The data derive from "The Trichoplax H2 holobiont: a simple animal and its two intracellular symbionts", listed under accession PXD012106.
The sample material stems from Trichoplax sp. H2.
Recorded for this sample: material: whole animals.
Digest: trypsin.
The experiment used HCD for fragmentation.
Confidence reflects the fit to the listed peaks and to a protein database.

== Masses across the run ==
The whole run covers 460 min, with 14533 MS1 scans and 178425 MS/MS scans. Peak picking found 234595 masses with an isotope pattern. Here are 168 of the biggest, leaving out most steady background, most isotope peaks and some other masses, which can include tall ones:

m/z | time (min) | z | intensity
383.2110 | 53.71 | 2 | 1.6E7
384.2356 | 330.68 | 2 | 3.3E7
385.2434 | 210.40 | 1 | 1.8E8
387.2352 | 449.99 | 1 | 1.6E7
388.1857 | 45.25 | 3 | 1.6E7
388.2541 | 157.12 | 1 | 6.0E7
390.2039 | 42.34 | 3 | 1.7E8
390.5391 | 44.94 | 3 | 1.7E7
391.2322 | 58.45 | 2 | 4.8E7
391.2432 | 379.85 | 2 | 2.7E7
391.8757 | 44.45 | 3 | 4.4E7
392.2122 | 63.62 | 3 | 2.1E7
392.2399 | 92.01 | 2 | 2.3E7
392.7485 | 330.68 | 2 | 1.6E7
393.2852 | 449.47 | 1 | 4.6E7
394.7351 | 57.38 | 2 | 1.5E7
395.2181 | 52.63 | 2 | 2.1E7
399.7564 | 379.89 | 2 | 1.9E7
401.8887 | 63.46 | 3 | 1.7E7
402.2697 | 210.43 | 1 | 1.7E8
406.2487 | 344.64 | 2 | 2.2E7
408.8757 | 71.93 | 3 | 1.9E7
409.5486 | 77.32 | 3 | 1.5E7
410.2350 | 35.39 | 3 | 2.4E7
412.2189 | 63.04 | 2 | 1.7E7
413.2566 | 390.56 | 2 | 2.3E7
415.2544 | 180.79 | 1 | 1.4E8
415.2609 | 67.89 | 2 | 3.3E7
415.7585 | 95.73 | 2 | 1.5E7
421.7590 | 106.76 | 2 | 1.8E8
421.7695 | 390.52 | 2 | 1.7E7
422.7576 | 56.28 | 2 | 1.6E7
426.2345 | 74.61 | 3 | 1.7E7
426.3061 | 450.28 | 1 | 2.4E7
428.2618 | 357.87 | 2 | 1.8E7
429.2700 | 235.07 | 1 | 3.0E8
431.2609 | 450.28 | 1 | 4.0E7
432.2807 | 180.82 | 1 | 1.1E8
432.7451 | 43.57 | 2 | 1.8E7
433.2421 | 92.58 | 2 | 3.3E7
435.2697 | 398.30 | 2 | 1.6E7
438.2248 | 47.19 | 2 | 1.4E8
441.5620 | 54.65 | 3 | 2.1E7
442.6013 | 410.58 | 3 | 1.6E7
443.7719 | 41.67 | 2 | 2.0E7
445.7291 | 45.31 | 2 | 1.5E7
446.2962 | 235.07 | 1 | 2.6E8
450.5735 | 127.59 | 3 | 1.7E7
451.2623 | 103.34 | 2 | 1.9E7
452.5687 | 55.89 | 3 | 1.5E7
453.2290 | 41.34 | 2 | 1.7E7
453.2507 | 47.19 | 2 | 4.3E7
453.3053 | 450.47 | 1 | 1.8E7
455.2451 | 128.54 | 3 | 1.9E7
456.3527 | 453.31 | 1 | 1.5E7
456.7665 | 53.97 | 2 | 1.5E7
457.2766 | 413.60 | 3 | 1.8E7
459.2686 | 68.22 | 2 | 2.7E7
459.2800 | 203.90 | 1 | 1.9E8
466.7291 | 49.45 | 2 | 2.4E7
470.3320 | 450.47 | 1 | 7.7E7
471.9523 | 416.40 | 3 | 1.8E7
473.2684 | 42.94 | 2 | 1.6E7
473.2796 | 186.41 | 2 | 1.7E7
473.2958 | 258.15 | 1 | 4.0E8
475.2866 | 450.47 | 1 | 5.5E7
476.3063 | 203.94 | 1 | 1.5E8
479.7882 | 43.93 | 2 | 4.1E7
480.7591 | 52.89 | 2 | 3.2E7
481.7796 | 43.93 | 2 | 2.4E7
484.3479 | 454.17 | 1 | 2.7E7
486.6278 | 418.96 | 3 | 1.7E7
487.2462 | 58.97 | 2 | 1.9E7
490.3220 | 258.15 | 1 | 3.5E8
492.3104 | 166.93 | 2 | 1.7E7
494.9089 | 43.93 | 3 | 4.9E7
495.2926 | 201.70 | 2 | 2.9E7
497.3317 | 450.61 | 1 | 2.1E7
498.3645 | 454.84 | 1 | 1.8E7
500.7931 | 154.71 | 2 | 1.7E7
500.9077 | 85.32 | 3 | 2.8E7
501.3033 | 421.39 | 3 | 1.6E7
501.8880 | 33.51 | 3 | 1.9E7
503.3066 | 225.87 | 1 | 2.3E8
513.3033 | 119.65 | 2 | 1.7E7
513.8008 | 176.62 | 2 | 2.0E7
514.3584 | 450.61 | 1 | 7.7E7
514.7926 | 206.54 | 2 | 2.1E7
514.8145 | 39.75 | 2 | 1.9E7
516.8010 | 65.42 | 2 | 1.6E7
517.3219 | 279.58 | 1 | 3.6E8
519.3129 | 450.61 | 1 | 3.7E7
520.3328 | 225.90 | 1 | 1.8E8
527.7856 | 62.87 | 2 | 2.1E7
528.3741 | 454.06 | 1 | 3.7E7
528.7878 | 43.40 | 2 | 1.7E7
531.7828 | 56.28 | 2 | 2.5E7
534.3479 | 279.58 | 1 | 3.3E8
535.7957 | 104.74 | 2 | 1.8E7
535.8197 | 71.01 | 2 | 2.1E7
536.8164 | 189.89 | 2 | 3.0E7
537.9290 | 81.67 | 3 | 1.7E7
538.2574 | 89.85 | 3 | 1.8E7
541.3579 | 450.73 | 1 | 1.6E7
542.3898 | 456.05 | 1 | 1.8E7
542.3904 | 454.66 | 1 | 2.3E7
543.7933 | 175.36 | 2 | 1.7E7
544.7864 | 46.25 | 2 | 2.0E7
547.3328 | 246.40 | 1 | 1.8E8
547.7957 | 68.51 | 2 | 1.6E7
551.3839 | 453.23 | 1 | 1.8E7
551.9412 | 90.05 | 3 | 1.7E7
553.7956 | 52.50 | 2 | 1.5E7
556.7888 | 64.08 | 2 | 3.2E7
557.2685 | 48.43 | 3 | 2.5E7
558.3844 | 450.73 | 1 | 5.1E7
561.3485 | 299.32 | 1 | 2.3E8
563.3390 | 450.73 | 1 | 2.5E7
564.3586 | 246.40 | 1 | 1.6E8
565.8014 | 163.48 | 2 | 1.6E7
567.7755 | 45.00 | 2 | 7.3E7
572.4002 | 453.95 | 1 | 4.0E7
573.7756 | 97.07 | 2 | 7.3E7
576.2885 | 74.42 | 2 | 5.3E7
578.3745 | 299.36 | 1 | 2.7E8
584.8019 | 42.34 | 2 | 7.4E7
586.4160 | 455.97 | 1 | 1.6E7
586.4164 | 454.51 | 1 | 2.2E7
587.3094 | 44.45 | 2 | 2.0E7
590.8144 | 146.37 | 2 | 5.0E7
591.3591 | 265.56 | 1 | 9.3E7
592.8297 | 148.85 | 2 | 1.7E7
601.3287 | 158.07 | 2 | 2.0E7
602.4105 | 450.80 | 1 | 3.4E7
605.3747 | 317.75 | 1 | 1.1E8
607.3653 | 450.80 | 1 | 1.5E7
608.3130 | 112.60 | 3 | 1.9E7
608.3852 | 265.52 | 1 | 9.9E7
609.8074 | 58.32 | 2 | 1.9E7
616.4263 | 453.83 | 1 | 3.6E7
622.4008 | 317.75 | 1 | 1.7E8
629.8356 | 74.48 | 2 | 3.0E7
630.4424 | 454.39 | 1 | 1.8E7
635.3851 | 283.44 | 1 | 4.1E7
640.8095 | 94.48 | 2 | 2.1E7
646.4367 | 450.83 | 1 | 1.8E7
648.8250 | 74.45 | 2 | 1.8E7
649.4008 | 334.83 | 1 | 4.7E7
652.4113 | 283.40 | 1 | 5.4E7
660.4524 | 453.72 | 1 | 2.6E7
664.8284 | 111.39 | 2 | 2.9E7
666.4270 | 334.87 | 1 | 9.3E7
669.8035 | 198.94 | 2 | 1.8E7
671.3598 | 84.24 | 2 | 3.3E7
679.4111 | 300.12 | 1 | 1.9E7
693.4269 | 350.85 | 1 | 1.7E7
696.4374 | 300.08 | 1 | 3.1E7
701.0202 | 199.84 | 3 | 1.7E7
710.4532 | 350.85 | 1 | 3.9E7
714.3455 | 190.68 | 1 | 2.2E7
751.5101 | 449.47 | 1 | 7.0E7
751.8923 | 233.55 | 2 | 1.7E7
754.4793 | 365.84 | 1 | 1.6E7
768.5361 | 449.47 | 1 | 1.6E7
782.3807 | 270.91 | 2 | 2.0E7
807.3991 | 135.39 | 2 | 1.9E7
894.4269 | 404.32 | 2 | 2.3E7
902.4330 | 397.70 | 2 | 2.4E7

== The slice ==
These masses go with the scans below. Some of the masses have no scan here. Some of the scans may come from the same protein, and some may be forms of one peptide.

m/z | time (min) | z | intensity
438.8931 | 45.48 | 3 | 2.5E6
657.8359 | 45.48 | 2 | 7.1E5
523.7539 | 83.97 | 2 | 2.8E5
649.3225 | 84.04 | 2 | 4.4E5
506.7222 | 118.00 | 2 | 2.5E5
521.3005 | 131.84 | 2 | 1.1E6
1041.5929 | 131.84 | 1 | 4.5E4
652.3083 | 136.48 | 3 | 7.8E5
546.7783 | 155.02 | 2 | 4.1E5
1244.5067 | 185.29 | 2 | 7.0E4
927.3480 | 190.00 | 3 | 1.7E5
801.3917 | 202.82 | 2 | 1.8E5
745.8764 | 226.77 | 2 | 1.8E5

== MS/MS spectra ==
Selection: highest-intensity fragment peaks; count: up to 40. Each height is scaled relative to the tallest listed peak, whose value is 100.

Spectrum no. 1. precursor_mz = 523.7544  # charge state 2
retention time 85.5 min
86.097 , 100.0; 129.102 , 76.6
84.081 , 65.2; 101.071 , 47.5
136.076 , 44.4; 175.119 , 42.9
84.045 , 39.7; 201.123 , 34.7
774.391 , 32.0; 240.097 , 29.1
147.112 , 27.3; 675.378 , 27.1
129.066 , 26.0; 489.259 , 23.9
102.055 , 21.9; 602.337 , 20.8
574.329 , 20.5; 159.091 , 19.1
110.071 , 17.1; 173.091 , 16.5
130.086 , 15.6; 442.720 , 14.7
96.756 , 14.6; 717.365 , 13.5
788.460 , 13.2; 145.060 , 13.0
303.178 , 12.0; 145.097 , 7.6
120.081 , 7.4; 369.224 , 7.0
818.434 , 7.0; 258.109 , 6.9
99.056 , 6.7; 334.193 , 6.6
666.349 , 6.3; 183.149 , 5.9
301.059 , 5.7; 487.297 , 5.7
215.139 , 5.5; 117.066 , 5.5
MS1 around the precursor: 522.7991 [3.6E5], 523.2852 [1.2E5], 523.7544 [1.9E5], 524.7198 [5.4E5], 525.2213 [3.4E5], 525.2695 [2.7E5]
Proposed sequence: GSQGDIWQR
Certainty: 99%
Other contenders: nothing close
What each peak is: imm(L/I) (86.10); imm(Q) (101.07); y1 (175.12); imm(Q-NH3) (84.05); y6 (774.39); y3 (489.26); y4 (602.34); imm(W) (159.09); y7-H2O²⁺ (442.72); y5 (717.37); b2 (145.06); y2 (303.18); a2 (117.07)

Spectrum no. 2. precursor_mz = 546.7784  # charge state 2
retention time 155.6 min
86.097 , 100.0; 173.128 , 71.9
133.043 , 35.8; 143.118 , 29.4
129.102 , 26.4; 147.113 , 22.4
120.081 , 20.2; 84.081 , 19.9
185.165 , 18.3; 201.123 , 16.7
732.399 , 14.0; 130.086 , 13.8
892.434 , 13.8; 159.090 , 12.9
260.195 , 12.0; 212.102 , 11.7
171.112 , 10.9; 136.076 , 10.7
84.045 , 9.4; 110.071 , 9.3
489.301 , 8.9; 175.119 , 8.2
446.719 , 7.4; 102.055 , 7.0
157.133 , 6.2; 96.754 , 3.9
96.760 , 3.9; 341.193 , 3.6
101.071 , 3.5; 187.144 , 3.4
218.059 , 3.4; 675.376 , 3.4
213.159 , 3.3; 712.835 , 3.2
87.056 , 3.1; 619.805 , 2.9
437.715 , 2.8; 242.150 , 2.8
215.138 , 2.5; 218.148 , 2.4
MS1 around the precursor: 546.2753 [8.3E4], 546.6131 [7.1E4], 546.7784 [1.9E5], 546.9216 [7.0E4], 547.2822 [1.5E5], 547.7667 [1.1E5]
Proposed sequence: SLC[+57.0215]GWTQLK
Certainty: 99%
Other contenders: nothing close
What each peak is: imm(L/I) (86.10); a2 (173.13); imm(C(cam)) (133.04); y1-H2O (129.10); y1 (147.11); imm(K-NH3) (84.08); b2 (201.12); y6 (732.40); y1-NH3 (130.09); y7 (892.43); imm(W) (159.09); y2 (260.20); imm(Q-NH3) (84.05); y4 (489.30); y7²⁺ (446.72); imm(Q) (101.07); internal-C[+57.0215]G (218.06); y5 (675.38); y7-H2O²⁺ (437.72); internal-QL (242.15)

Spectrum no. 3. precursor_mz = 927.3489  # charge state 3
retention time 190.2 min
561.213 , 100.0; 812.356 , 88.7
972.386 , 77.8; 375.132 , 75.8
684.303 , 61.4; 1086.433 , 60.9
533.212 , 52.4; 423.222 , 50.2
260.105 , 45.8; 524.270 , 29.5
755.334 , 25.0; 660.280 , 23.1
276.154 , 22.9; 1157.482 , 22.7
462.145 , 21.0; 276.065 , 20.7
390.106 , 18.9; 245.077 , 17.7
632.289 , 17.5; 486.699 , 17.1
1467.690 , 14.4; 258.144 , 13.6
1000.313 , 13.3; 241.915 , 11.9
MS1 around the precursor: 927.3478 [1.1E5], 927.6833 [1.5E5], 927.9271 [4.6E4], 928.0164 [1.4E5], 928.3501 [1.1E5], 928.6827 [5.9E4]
Proposed sequence: VC[+57.0215]DWVNDC[+57.0215]ADGSDEANC[+57.0215]GAC[+57.0215]TFEK
Certainty: 99%
Other contenders: nothing close
What each peak is: b4 (561.21); y7 (812.36); y8 (972.39); b3 (375.13); y5 (684.30); y9 (1086.43); a4 (533.21); y3 (423.22); b2 (260.11); y4 (524.27); y6 (755.33); b5 (660.28); y2 (276.15); y10 (1157.48); internal-C[+57.0215]DW (462.15); internal-C[+57.0215]D (276.07); internal-NDC[+57.0215] (390.11); internal-DE (245.08); y8²⁺ (486.70); y2-H2O (258.14)

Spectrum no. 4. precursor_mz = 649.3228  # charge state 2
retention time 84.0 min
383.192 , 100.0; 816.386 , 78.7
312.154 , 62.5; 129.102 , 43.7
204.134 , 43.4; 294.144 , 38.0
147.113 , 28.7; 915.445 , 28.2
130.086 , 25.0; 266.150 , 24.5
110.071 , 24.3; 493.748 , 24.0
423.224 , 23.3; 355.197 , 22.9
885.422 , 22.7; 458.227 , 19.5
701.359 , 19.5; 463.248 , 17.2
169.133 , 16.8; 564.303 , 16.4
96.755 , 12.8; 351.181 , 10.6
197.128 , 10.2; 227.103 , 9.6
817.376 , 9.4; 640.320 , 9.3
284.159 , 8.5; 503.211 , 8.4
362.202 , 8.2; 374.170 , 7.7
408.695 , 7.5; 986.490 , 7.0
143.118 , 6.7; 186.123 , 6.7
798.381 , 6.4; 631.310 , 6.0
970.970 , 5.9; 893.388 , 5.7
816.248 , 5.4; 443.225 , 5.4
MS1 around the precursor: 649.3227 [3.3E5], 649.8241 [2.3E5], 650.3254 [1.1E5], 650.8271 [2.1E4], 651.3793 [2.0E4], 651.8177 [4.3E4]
Proposed sequence: [-17.0265]-QSLAVDHTTGTGK
Certainty: 99%
Other contenders: nothing close
What each peak is: b4 (383.19); y8 (816.39); b3 (312.15); y1-H2O (129.10); y2 (204.13); b3-H2O (294.14); y1 (147.11); y9 (915.45); y1-NH3 (130.09); imm(H) (110.07); y10²⁺ (493.75); a4 (355.20); y9²⁺ (458.23); y7 (701.36); y5 (463.25); y6 (564.30); y7²⁺ (351.18); b8-H2O (817.38); precursor-H2O²⁺ (640.32); a3 (284.16); y4 (362.20); y8²⁺ (408.70); y10 (986.49); y2-H2O (186.12); y8-H2O (798.38)

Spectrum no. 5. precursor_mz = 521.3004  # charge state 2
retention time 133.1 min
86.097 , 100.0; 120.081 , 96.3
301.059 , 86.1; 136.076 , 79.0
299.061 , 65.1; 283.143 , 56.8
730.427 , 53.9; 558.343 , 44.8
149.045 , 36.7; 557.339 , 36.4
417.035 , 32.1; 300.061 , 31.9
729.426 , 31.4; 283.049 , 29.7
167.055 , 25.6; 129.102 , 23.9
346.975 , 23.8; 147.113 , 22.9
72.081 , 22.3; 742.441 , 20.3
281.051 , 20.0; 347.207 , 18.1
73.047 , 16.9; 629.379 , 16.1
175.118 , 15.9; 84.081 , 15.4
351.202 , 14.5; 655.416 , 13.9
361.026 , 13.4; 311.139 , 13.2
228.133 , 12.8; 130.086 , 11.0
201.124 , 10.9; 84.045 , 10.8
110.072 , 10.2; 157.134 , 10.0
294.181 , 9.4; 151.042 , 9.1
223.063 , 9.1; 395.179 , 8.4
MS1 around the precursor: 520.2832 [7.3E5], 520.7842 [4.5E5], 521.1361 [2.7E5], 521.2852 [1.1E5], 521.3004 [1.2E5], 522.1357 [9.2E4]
Proposed sequence: ADLSGPLIQK
Certainty: 90%
Other contenders: nothing close
What each peak is: imm(L/I) (86.10); y1-H2O (129.10); y1 (147.11); y7 (742.44); imm(K-NH3) (84.08); y6 (655.42); y1-NH3 (130.09); imm(Q-NH3) (84.05)

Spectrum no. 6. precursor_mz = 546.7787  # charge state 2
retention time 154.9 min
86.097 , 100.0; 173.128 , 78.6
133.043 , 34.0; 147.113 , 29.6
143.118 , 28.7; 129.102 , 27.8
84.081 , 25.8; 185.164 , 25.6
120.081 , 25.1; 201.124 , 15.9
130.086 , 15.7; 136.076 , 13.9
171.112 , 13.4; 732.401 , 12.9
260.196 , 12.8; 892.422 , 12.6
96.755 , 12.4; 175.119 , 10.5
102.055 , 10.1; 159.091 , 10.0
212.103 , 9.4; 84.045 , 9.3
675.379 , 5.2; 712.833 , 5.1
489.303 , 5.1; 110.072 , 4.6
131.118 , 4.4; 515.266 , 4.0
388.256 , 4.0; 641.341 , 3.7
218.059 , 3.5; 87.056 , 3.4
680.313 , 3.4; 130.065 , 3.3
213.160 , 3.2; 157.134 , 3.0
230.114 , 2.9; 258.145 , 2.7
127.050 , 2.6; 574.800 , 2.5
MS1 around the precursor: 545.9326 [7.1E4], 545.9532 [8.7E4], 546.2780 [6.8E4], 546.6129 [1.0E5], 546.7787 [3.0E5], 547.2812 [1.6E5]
The same precursor as scan 2. Shared peaks include scan 2's b2, y1, y2, y4, y5, y6 and y7.
Proposed sequence: SLC[+57.0215]GWTQLK
Certainty: 99%
Other contenders: nothing close
What each peak is: imm(L/I) (86.10); a2 (173.13); imm(C(cam)) (133.04); y1 (147.11); y1-H2O (129.10); imm(K-NH3) (84.08); b2 (201.12); y1-NH3 (130.09); y6 (732.40); y2 (260.20); y7 (892.42); imm(W) (159.09); internal-TQ-H2O (212.10); imm(Q-NH3) (84.05); y5 (675.38); y4 (489.30); y3 (388.26); internal-C[+57.0215]G (218.06); internal-TQ (230.11)

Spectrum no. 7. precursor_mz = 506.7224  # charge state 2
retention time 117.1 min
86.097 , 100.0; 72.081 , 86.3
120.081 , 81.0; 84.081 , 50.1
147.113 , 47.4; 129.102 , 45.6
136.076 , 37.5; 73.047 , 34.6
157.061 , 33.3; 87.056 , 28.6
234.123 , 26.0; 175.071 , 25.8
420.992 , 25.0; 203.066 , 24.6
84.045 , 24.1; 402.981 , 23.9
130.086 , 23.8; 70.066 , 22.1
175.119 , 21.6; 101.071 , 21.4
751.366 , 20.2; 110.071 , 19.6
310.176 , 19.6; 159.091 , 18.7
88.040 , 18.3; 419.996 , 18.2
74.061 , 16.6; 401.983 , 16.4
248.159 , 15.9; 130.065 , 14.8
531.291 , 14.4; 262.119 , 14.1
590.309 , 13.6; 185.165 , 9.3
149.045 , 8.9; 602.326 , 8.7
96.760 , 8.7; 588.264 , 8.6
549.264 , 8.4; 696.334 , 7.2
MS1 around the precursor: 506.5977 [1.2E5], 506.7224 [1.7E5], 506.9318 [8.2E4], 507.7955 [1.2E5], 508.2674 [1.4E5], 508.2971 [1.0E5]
Proposed sequence: SDNFDWTK
Certainty: 99%
Other contenders: nothing close
What each peak is: imm(F) (120.08); imm(K-NH3) (84.08); y1 (147.11); y1-H2O (129.10); imm(N) (87.06); a2 (175.07); b2 (203.07); y1-NH3 (130.09); imm(W) (159.09); imm(D) (88.04); imm(T) (74.06); y2 (248.16); y4 (549.26); y5 (696.33)

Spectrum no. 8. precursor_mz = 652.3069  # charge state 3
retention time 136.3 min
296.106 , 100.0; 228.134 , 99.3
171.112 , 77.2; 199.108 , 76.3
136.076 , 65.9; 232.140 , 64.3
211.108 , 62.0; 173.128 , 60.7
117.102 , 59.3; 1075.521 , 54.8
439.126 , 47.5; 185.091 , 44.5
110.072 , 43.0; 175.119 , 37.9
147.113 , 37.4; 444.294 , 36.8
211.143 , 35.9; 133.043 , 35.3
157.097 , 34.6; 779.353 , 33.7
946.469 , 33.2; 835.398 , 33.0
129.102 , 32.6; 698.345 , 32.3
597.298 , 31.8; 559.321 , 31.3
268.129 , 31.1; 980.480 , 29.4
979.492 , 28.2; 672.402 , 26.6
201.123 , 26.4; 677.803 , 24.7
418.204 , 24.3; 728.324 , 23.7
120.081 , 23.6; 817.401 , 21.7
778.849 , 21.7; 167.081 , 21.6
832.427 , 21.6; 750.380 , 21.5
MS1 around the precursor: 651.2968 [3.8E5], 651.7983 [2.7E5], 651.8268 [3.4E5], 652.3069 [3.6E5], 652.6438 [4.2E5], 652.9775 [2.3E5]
Proposed sequence: TPSLTTGPSYDHTTFSSR
Certainty: 90%
Other contenders: nothing close
What each peak is: a2 (171.11); b2 (199.11); imm(Y) (136.08); imm(H) (110.07); y1 (175.12); y14²⁺ M+1 (779.35); y7 (835.40); y6 (698.35); y5 (597.30); b3-H2O (268.13); y12²⁺ (677.80); y7²⁺ (418.20); y13²⁺ (728.32); imm(F) (120.08); y7-H2O (817.40); y14²⁺ (778.85)
Further peaks fit a co-eluting peptide: VQENC[+57.0215]IDLVGR (2+), giving b2 (228.13); y2 (232.14); y4 (444.29); y5 (559.32); y6 (672.40); y7 (832.43); y8 (946.47); y9 (1075.52)

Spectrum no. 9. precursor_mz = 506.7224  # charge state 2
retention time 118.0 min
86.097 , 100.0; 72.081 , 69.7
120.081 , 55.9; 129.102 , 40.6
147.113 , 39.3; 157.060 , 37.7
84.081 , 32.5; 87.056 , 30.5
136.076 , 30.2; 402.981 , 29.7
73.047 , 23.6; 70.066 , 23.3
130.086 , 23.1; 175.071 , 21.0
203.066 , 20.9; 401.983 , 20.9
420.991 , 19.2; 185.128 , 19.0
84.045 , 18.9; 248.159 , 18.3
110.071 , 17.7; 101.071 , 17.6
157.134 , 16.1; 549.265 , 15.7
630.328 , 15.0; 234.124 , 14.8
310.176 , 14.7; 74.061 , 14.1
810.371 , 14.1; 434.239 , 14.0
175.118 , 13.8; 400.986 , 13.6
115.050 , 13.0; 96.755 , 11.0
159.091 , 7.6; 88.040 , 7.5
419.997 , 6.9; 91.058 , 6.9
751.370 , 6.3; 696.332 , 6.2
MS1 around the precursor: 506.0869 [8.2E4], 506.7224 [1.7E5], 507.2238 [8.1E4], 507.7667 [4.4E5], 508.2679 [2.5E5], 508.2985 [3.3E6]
Same precursor as scan 7. Recurring here: that scan's b2, y1, y2, y4 and y5.
Proposed sequence: SDNFDWTK
Certainty: 99%
Other contenders: nothing close
What each peak is: imm(F) (120.08); y1-H2O (129.10); y1 (147.11); imm(K-NH3) (84.08); imm(N) (87.06); y1-NH3 (130.09); a2 (175.07); b2 (203.07); y2 (248.16); y4 (549.27); imm(T) (74.06); y6 (810.37); y3 (434.24); imm(W) (159.09); imm(D) (88.04); y5 (696.33)

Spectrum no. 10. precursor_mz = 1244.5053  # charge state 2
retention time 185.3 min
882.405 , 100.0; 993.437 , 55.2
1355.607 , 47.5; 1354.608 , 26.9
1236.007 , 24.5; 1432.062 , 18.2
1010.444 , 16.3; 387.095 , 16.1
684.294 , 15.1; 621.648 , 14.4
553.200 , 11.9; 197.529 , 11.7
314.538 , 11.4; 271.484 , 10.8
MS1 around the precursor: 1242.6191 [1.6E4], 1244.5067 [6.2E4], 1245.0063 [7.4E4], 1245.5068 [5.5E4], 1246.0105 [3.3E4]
Proposed sequence: QDC[+57.0215]ADNSDEVAC[+57.0215]IQPTC[+57.0215]TFEK
Certainty: 60%
Other contenders: nothing close
What each peak is: y7 (882.41); y8-NH3 (993.44); y11 (1354.61); precursor-NH3²⁺ (1236.01); y8 (1010.44); b3-NH3 (387.10); y5 (684.29)

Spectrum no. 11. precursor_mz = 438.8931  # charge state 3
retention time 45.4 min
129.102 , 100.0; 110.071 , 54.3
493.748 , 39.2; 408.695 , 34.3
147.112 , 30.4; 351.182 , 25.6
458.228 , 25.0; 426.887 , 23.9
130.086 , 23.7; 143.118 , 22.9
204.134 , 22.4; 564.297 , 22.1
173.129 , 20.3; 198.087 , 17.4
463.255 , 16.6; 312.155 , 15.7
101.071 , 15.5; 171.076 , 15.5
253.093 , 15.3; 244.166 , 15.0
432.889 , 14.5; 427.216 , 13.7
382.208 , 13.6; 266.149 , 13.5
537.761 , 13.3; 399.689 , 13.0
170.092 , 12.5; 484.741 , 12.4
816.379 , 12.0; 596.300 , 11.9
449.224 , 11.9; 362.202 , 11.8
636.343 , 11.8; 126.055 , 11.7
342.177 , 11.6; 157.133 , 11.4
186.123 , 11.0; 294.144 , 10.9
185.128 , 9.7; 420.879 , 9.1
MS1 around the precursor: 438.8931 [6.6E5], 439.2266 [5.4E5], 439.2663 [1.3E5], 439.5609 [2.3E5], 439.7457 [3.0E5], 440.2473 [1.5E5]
Compared with scan 4, the neutral mass is about 17.03 Da heavier. Recurring here: scan 4's y4, y5, y6, y7²⁺, y8, y8²⁺, y9²⁺ and y10²⁺.
Proposed sequence: QSLAVDHTTGTGK
Certainty: 99%
Other contenders: nothing close
What each peak is: y1-H2O (129.10); imm(H) (110.07); y10²⁺ (493.75); y8²⁺ (408.70); y1 (147.11); y7²⁺ (351.18); y9²⁺ (458.23); y1-NH3 (130.09); y2 (204.13); y6 (564.30); b2-H2O (198.09); y5 (463.26); b3-NH3 (312.16); a1 (101.07); internal-DH (253.09); precursor-H2O³⁺ (432.89); b4-H2O (382.21); y8-H2O²⁺ (399.69); y10-H2O²⁺ (484.74); y8 (816.38); b6-H2O (596.30); y9-H2O²⁺ (449.22); y4 (362.20); y7-H2O²⁺ (342.18); internal-LA-CO (157.13); y2-H2O (186.12); internal-LA (185.13)

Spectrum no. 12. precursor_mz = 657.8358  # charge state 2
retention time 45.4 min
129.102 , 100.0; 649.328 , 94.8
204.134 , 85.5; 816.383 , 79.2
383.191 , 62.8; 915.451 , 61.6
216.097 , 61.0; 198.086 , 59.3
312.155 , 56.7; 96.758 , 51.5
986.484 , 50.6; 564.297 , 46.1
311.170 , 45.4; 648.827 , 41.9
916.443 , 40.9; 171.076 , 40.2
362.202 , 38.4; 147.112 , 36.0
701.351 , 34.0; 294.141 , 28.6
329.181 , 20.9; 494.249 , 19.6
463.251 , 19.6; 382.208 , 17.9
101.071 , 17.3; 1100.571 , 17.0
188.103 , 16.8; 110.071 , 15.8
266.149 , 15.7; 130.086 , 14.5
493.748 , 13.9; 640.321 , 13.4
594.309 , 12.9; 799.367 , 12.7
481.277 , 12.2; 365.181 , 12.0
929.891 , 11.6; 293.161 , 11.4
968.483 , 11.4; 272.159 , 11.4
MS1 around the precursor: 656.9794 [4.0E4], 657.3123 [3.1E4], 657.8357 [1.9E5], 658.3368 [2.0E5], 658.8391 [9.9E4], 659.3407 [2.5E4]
Same neutral mass as scan 11, at another charge and at about the same time. The peaks in common include scan 11's y1, y2, y4, y5, y6, y8 and y10²⁺.
Proposed sequence: QSLAVDHTTGTGK
Certainty: 99%
Other contenders: nothing close
What each peak is: y1-H2O (129.10); precursor-NH3²⁺ (649.33); y2 (204.13); y8 (816.38); b4-NH3 (383.19); y9 (915.45); b2 (216.10); b2-H2O (198.09); b3-NH3 (312.16); y10 (986.48); y6 (564.30); b3-H2O (311.17); precursor-H2O²⁺ (648.83); y4 (362.20); y1 (147.11); y7 (701.35); b3 (329.18); y5 (463.25); b4-H2O (382.21); a1 (101.07); a2 (188.10); imm(H) (110.07); y1-NH3 (130.09); y10²⁺ (493.75); b5-H2O (481.28); y10-H2O (968.48); internal-SLA (272.16)

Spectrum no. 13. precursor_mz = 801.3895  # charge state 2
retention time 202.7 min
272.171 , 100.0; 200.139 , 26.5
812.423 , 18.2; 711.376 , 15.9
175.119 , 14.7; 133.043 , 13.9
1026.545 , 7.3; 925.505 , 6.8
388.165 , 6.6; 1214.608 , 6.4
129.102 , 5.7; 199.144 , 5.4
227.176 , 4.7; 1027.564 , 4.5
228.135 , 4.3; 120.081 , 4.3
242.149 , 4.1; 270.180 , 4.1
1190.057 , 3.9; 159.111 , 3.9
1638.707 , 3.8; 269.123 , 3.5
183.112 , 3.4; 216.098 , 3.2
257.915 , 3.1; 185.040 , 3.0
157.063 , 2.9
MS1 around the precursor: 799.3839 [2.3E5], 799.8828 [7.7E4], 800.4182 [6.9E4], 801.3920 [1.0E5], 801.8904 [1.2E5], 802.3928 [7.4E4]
Proposed sequence: NLC[+57.0215]GMTITPINDPR
Certainty: 99%
Other contenders: nothing close
What each peak is: y2 (272.17); a2 (200.14); y7 (812.42); y6 (711.38); y1 (175.12); imm(C(cam)) (133.04); y9 (1026.55); y8 (925.51); b3 (388.17); y11 (1214.61); b2 (228.14)

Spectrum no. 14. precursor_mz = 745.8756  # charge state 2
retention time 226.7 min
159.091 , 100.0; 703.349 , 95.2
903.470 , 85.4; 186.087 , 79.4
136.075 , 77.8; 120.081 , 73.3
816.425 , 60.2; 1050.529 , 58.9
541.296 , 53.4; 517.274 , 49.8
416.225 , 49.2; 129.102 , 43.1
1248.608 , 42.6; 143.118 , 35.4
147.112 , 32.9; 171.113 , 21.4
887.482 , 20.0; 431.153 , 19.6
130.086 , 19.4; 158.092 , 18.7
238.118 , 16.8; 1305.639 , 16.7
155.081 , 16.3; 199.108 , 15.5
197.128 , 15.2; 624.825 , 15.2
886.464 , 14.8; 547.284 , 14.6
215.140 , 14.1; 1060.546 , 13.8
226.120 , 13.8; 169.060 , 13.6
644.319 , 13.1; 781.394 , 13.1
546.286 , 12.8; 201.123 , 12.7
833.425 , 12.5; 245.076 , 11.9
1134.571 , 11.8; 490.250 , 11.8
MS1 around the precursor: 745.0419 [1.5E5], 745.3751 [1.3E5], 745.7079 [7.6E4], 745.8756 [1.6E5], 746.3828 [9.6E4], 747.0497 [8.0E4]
Proposed sequence: NAGPTFSIWTGPSR
Certainty: 99%
Other contenders: nothing close
What each peak is: imm(W) (159.09); y6 (703.35); y8 (903.47); b2 (186.09); imm(F) (120.08); y7 (816.43); y9 (1050.53); y5 (517.27); y4 (416.23); internal-PT-CO (171.11); a2 (158.09); y12 (1305.64); internal-GP (155.08); internal-PT (199.11); y11²⁺ (624.83); internal-AGP (226.12); b2-NH3 (169.06); y12-H2O²⁺ (644.32); internal-SI (201.12); y10-NH3 (1134.57)

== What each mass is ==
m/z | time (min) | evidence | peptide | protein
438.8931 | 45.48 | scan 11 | QSLAVDHTTGTGK | MAM domain-containing protein (B3S5U1)
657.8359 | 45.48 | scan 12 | QSLAVDHTTGTGK | MAM domain-containing protein (B3S5U1)
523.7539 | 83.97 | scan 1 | GSQGDIWQR | MAM domain-containing protein (B3S5U1)
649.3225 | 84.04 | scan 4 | [-17.0265]-QSLAVDHTTGTGK | MAM domain-containing protein (B3S5U1)
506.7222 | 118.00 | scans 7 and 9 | SDNFDWTK | MAM domain-containing protein (B3S5U1)
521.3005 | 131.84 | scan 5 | ADLSGPLIQK | MAM domain-containing protein (B3S5U1)
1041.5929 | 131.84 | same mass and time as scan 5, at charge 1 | ADLSGPLIQK | MAM domain-containing protein (B3S5U1)
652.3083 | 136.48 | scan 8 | TPSLTTGPSYDHTTFSSR | MAM domain-containing protein (B3S5U1)
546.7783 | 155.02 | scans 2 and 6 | SLC[+57.0215]GWTQLK | MAM domain-containing protein (B3S5U1)
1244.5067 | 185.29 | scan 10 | QDC[+57.0215]ADNSDEVAC[+57.0215]IQPTC[+57.0215]TFEK (uncertain) | MAM domain-containing protein (B3S5U1), if the peptide is right
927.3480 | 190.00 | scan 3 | VC[+57.0215]DWVNDC[+57.0215]ADGSDEANC[+57.0215]GAC[+57.0215]TFEK | MAM domain-containing protein (B3S5U1)
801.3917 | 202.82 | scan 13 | NLC[+57.0215]GMTITPINDPR | MAM domain-containing protein (B3S5U1)
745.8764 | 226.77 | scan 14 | NAGPTFSIWTGPSR | MAM domain-containing protein (B3S5U1)

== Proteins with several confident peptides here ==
- Scans 1, 2, 3, 4, 5, 6, 7, 8, 9, 11, 12, 13 and 14: 9 peptides of MAM domain-containing protein (TRIADDRAFT_59475, B3S5U1, Trichoplax adhaerens). These scans cover residues 2099-2115, 2290-2313, 2335-2352, 2369-2378, 2748-2761, 2778-2790, 2985-2998 and 3074-3082 of its 4196 residues. Scan 10 may belong here too.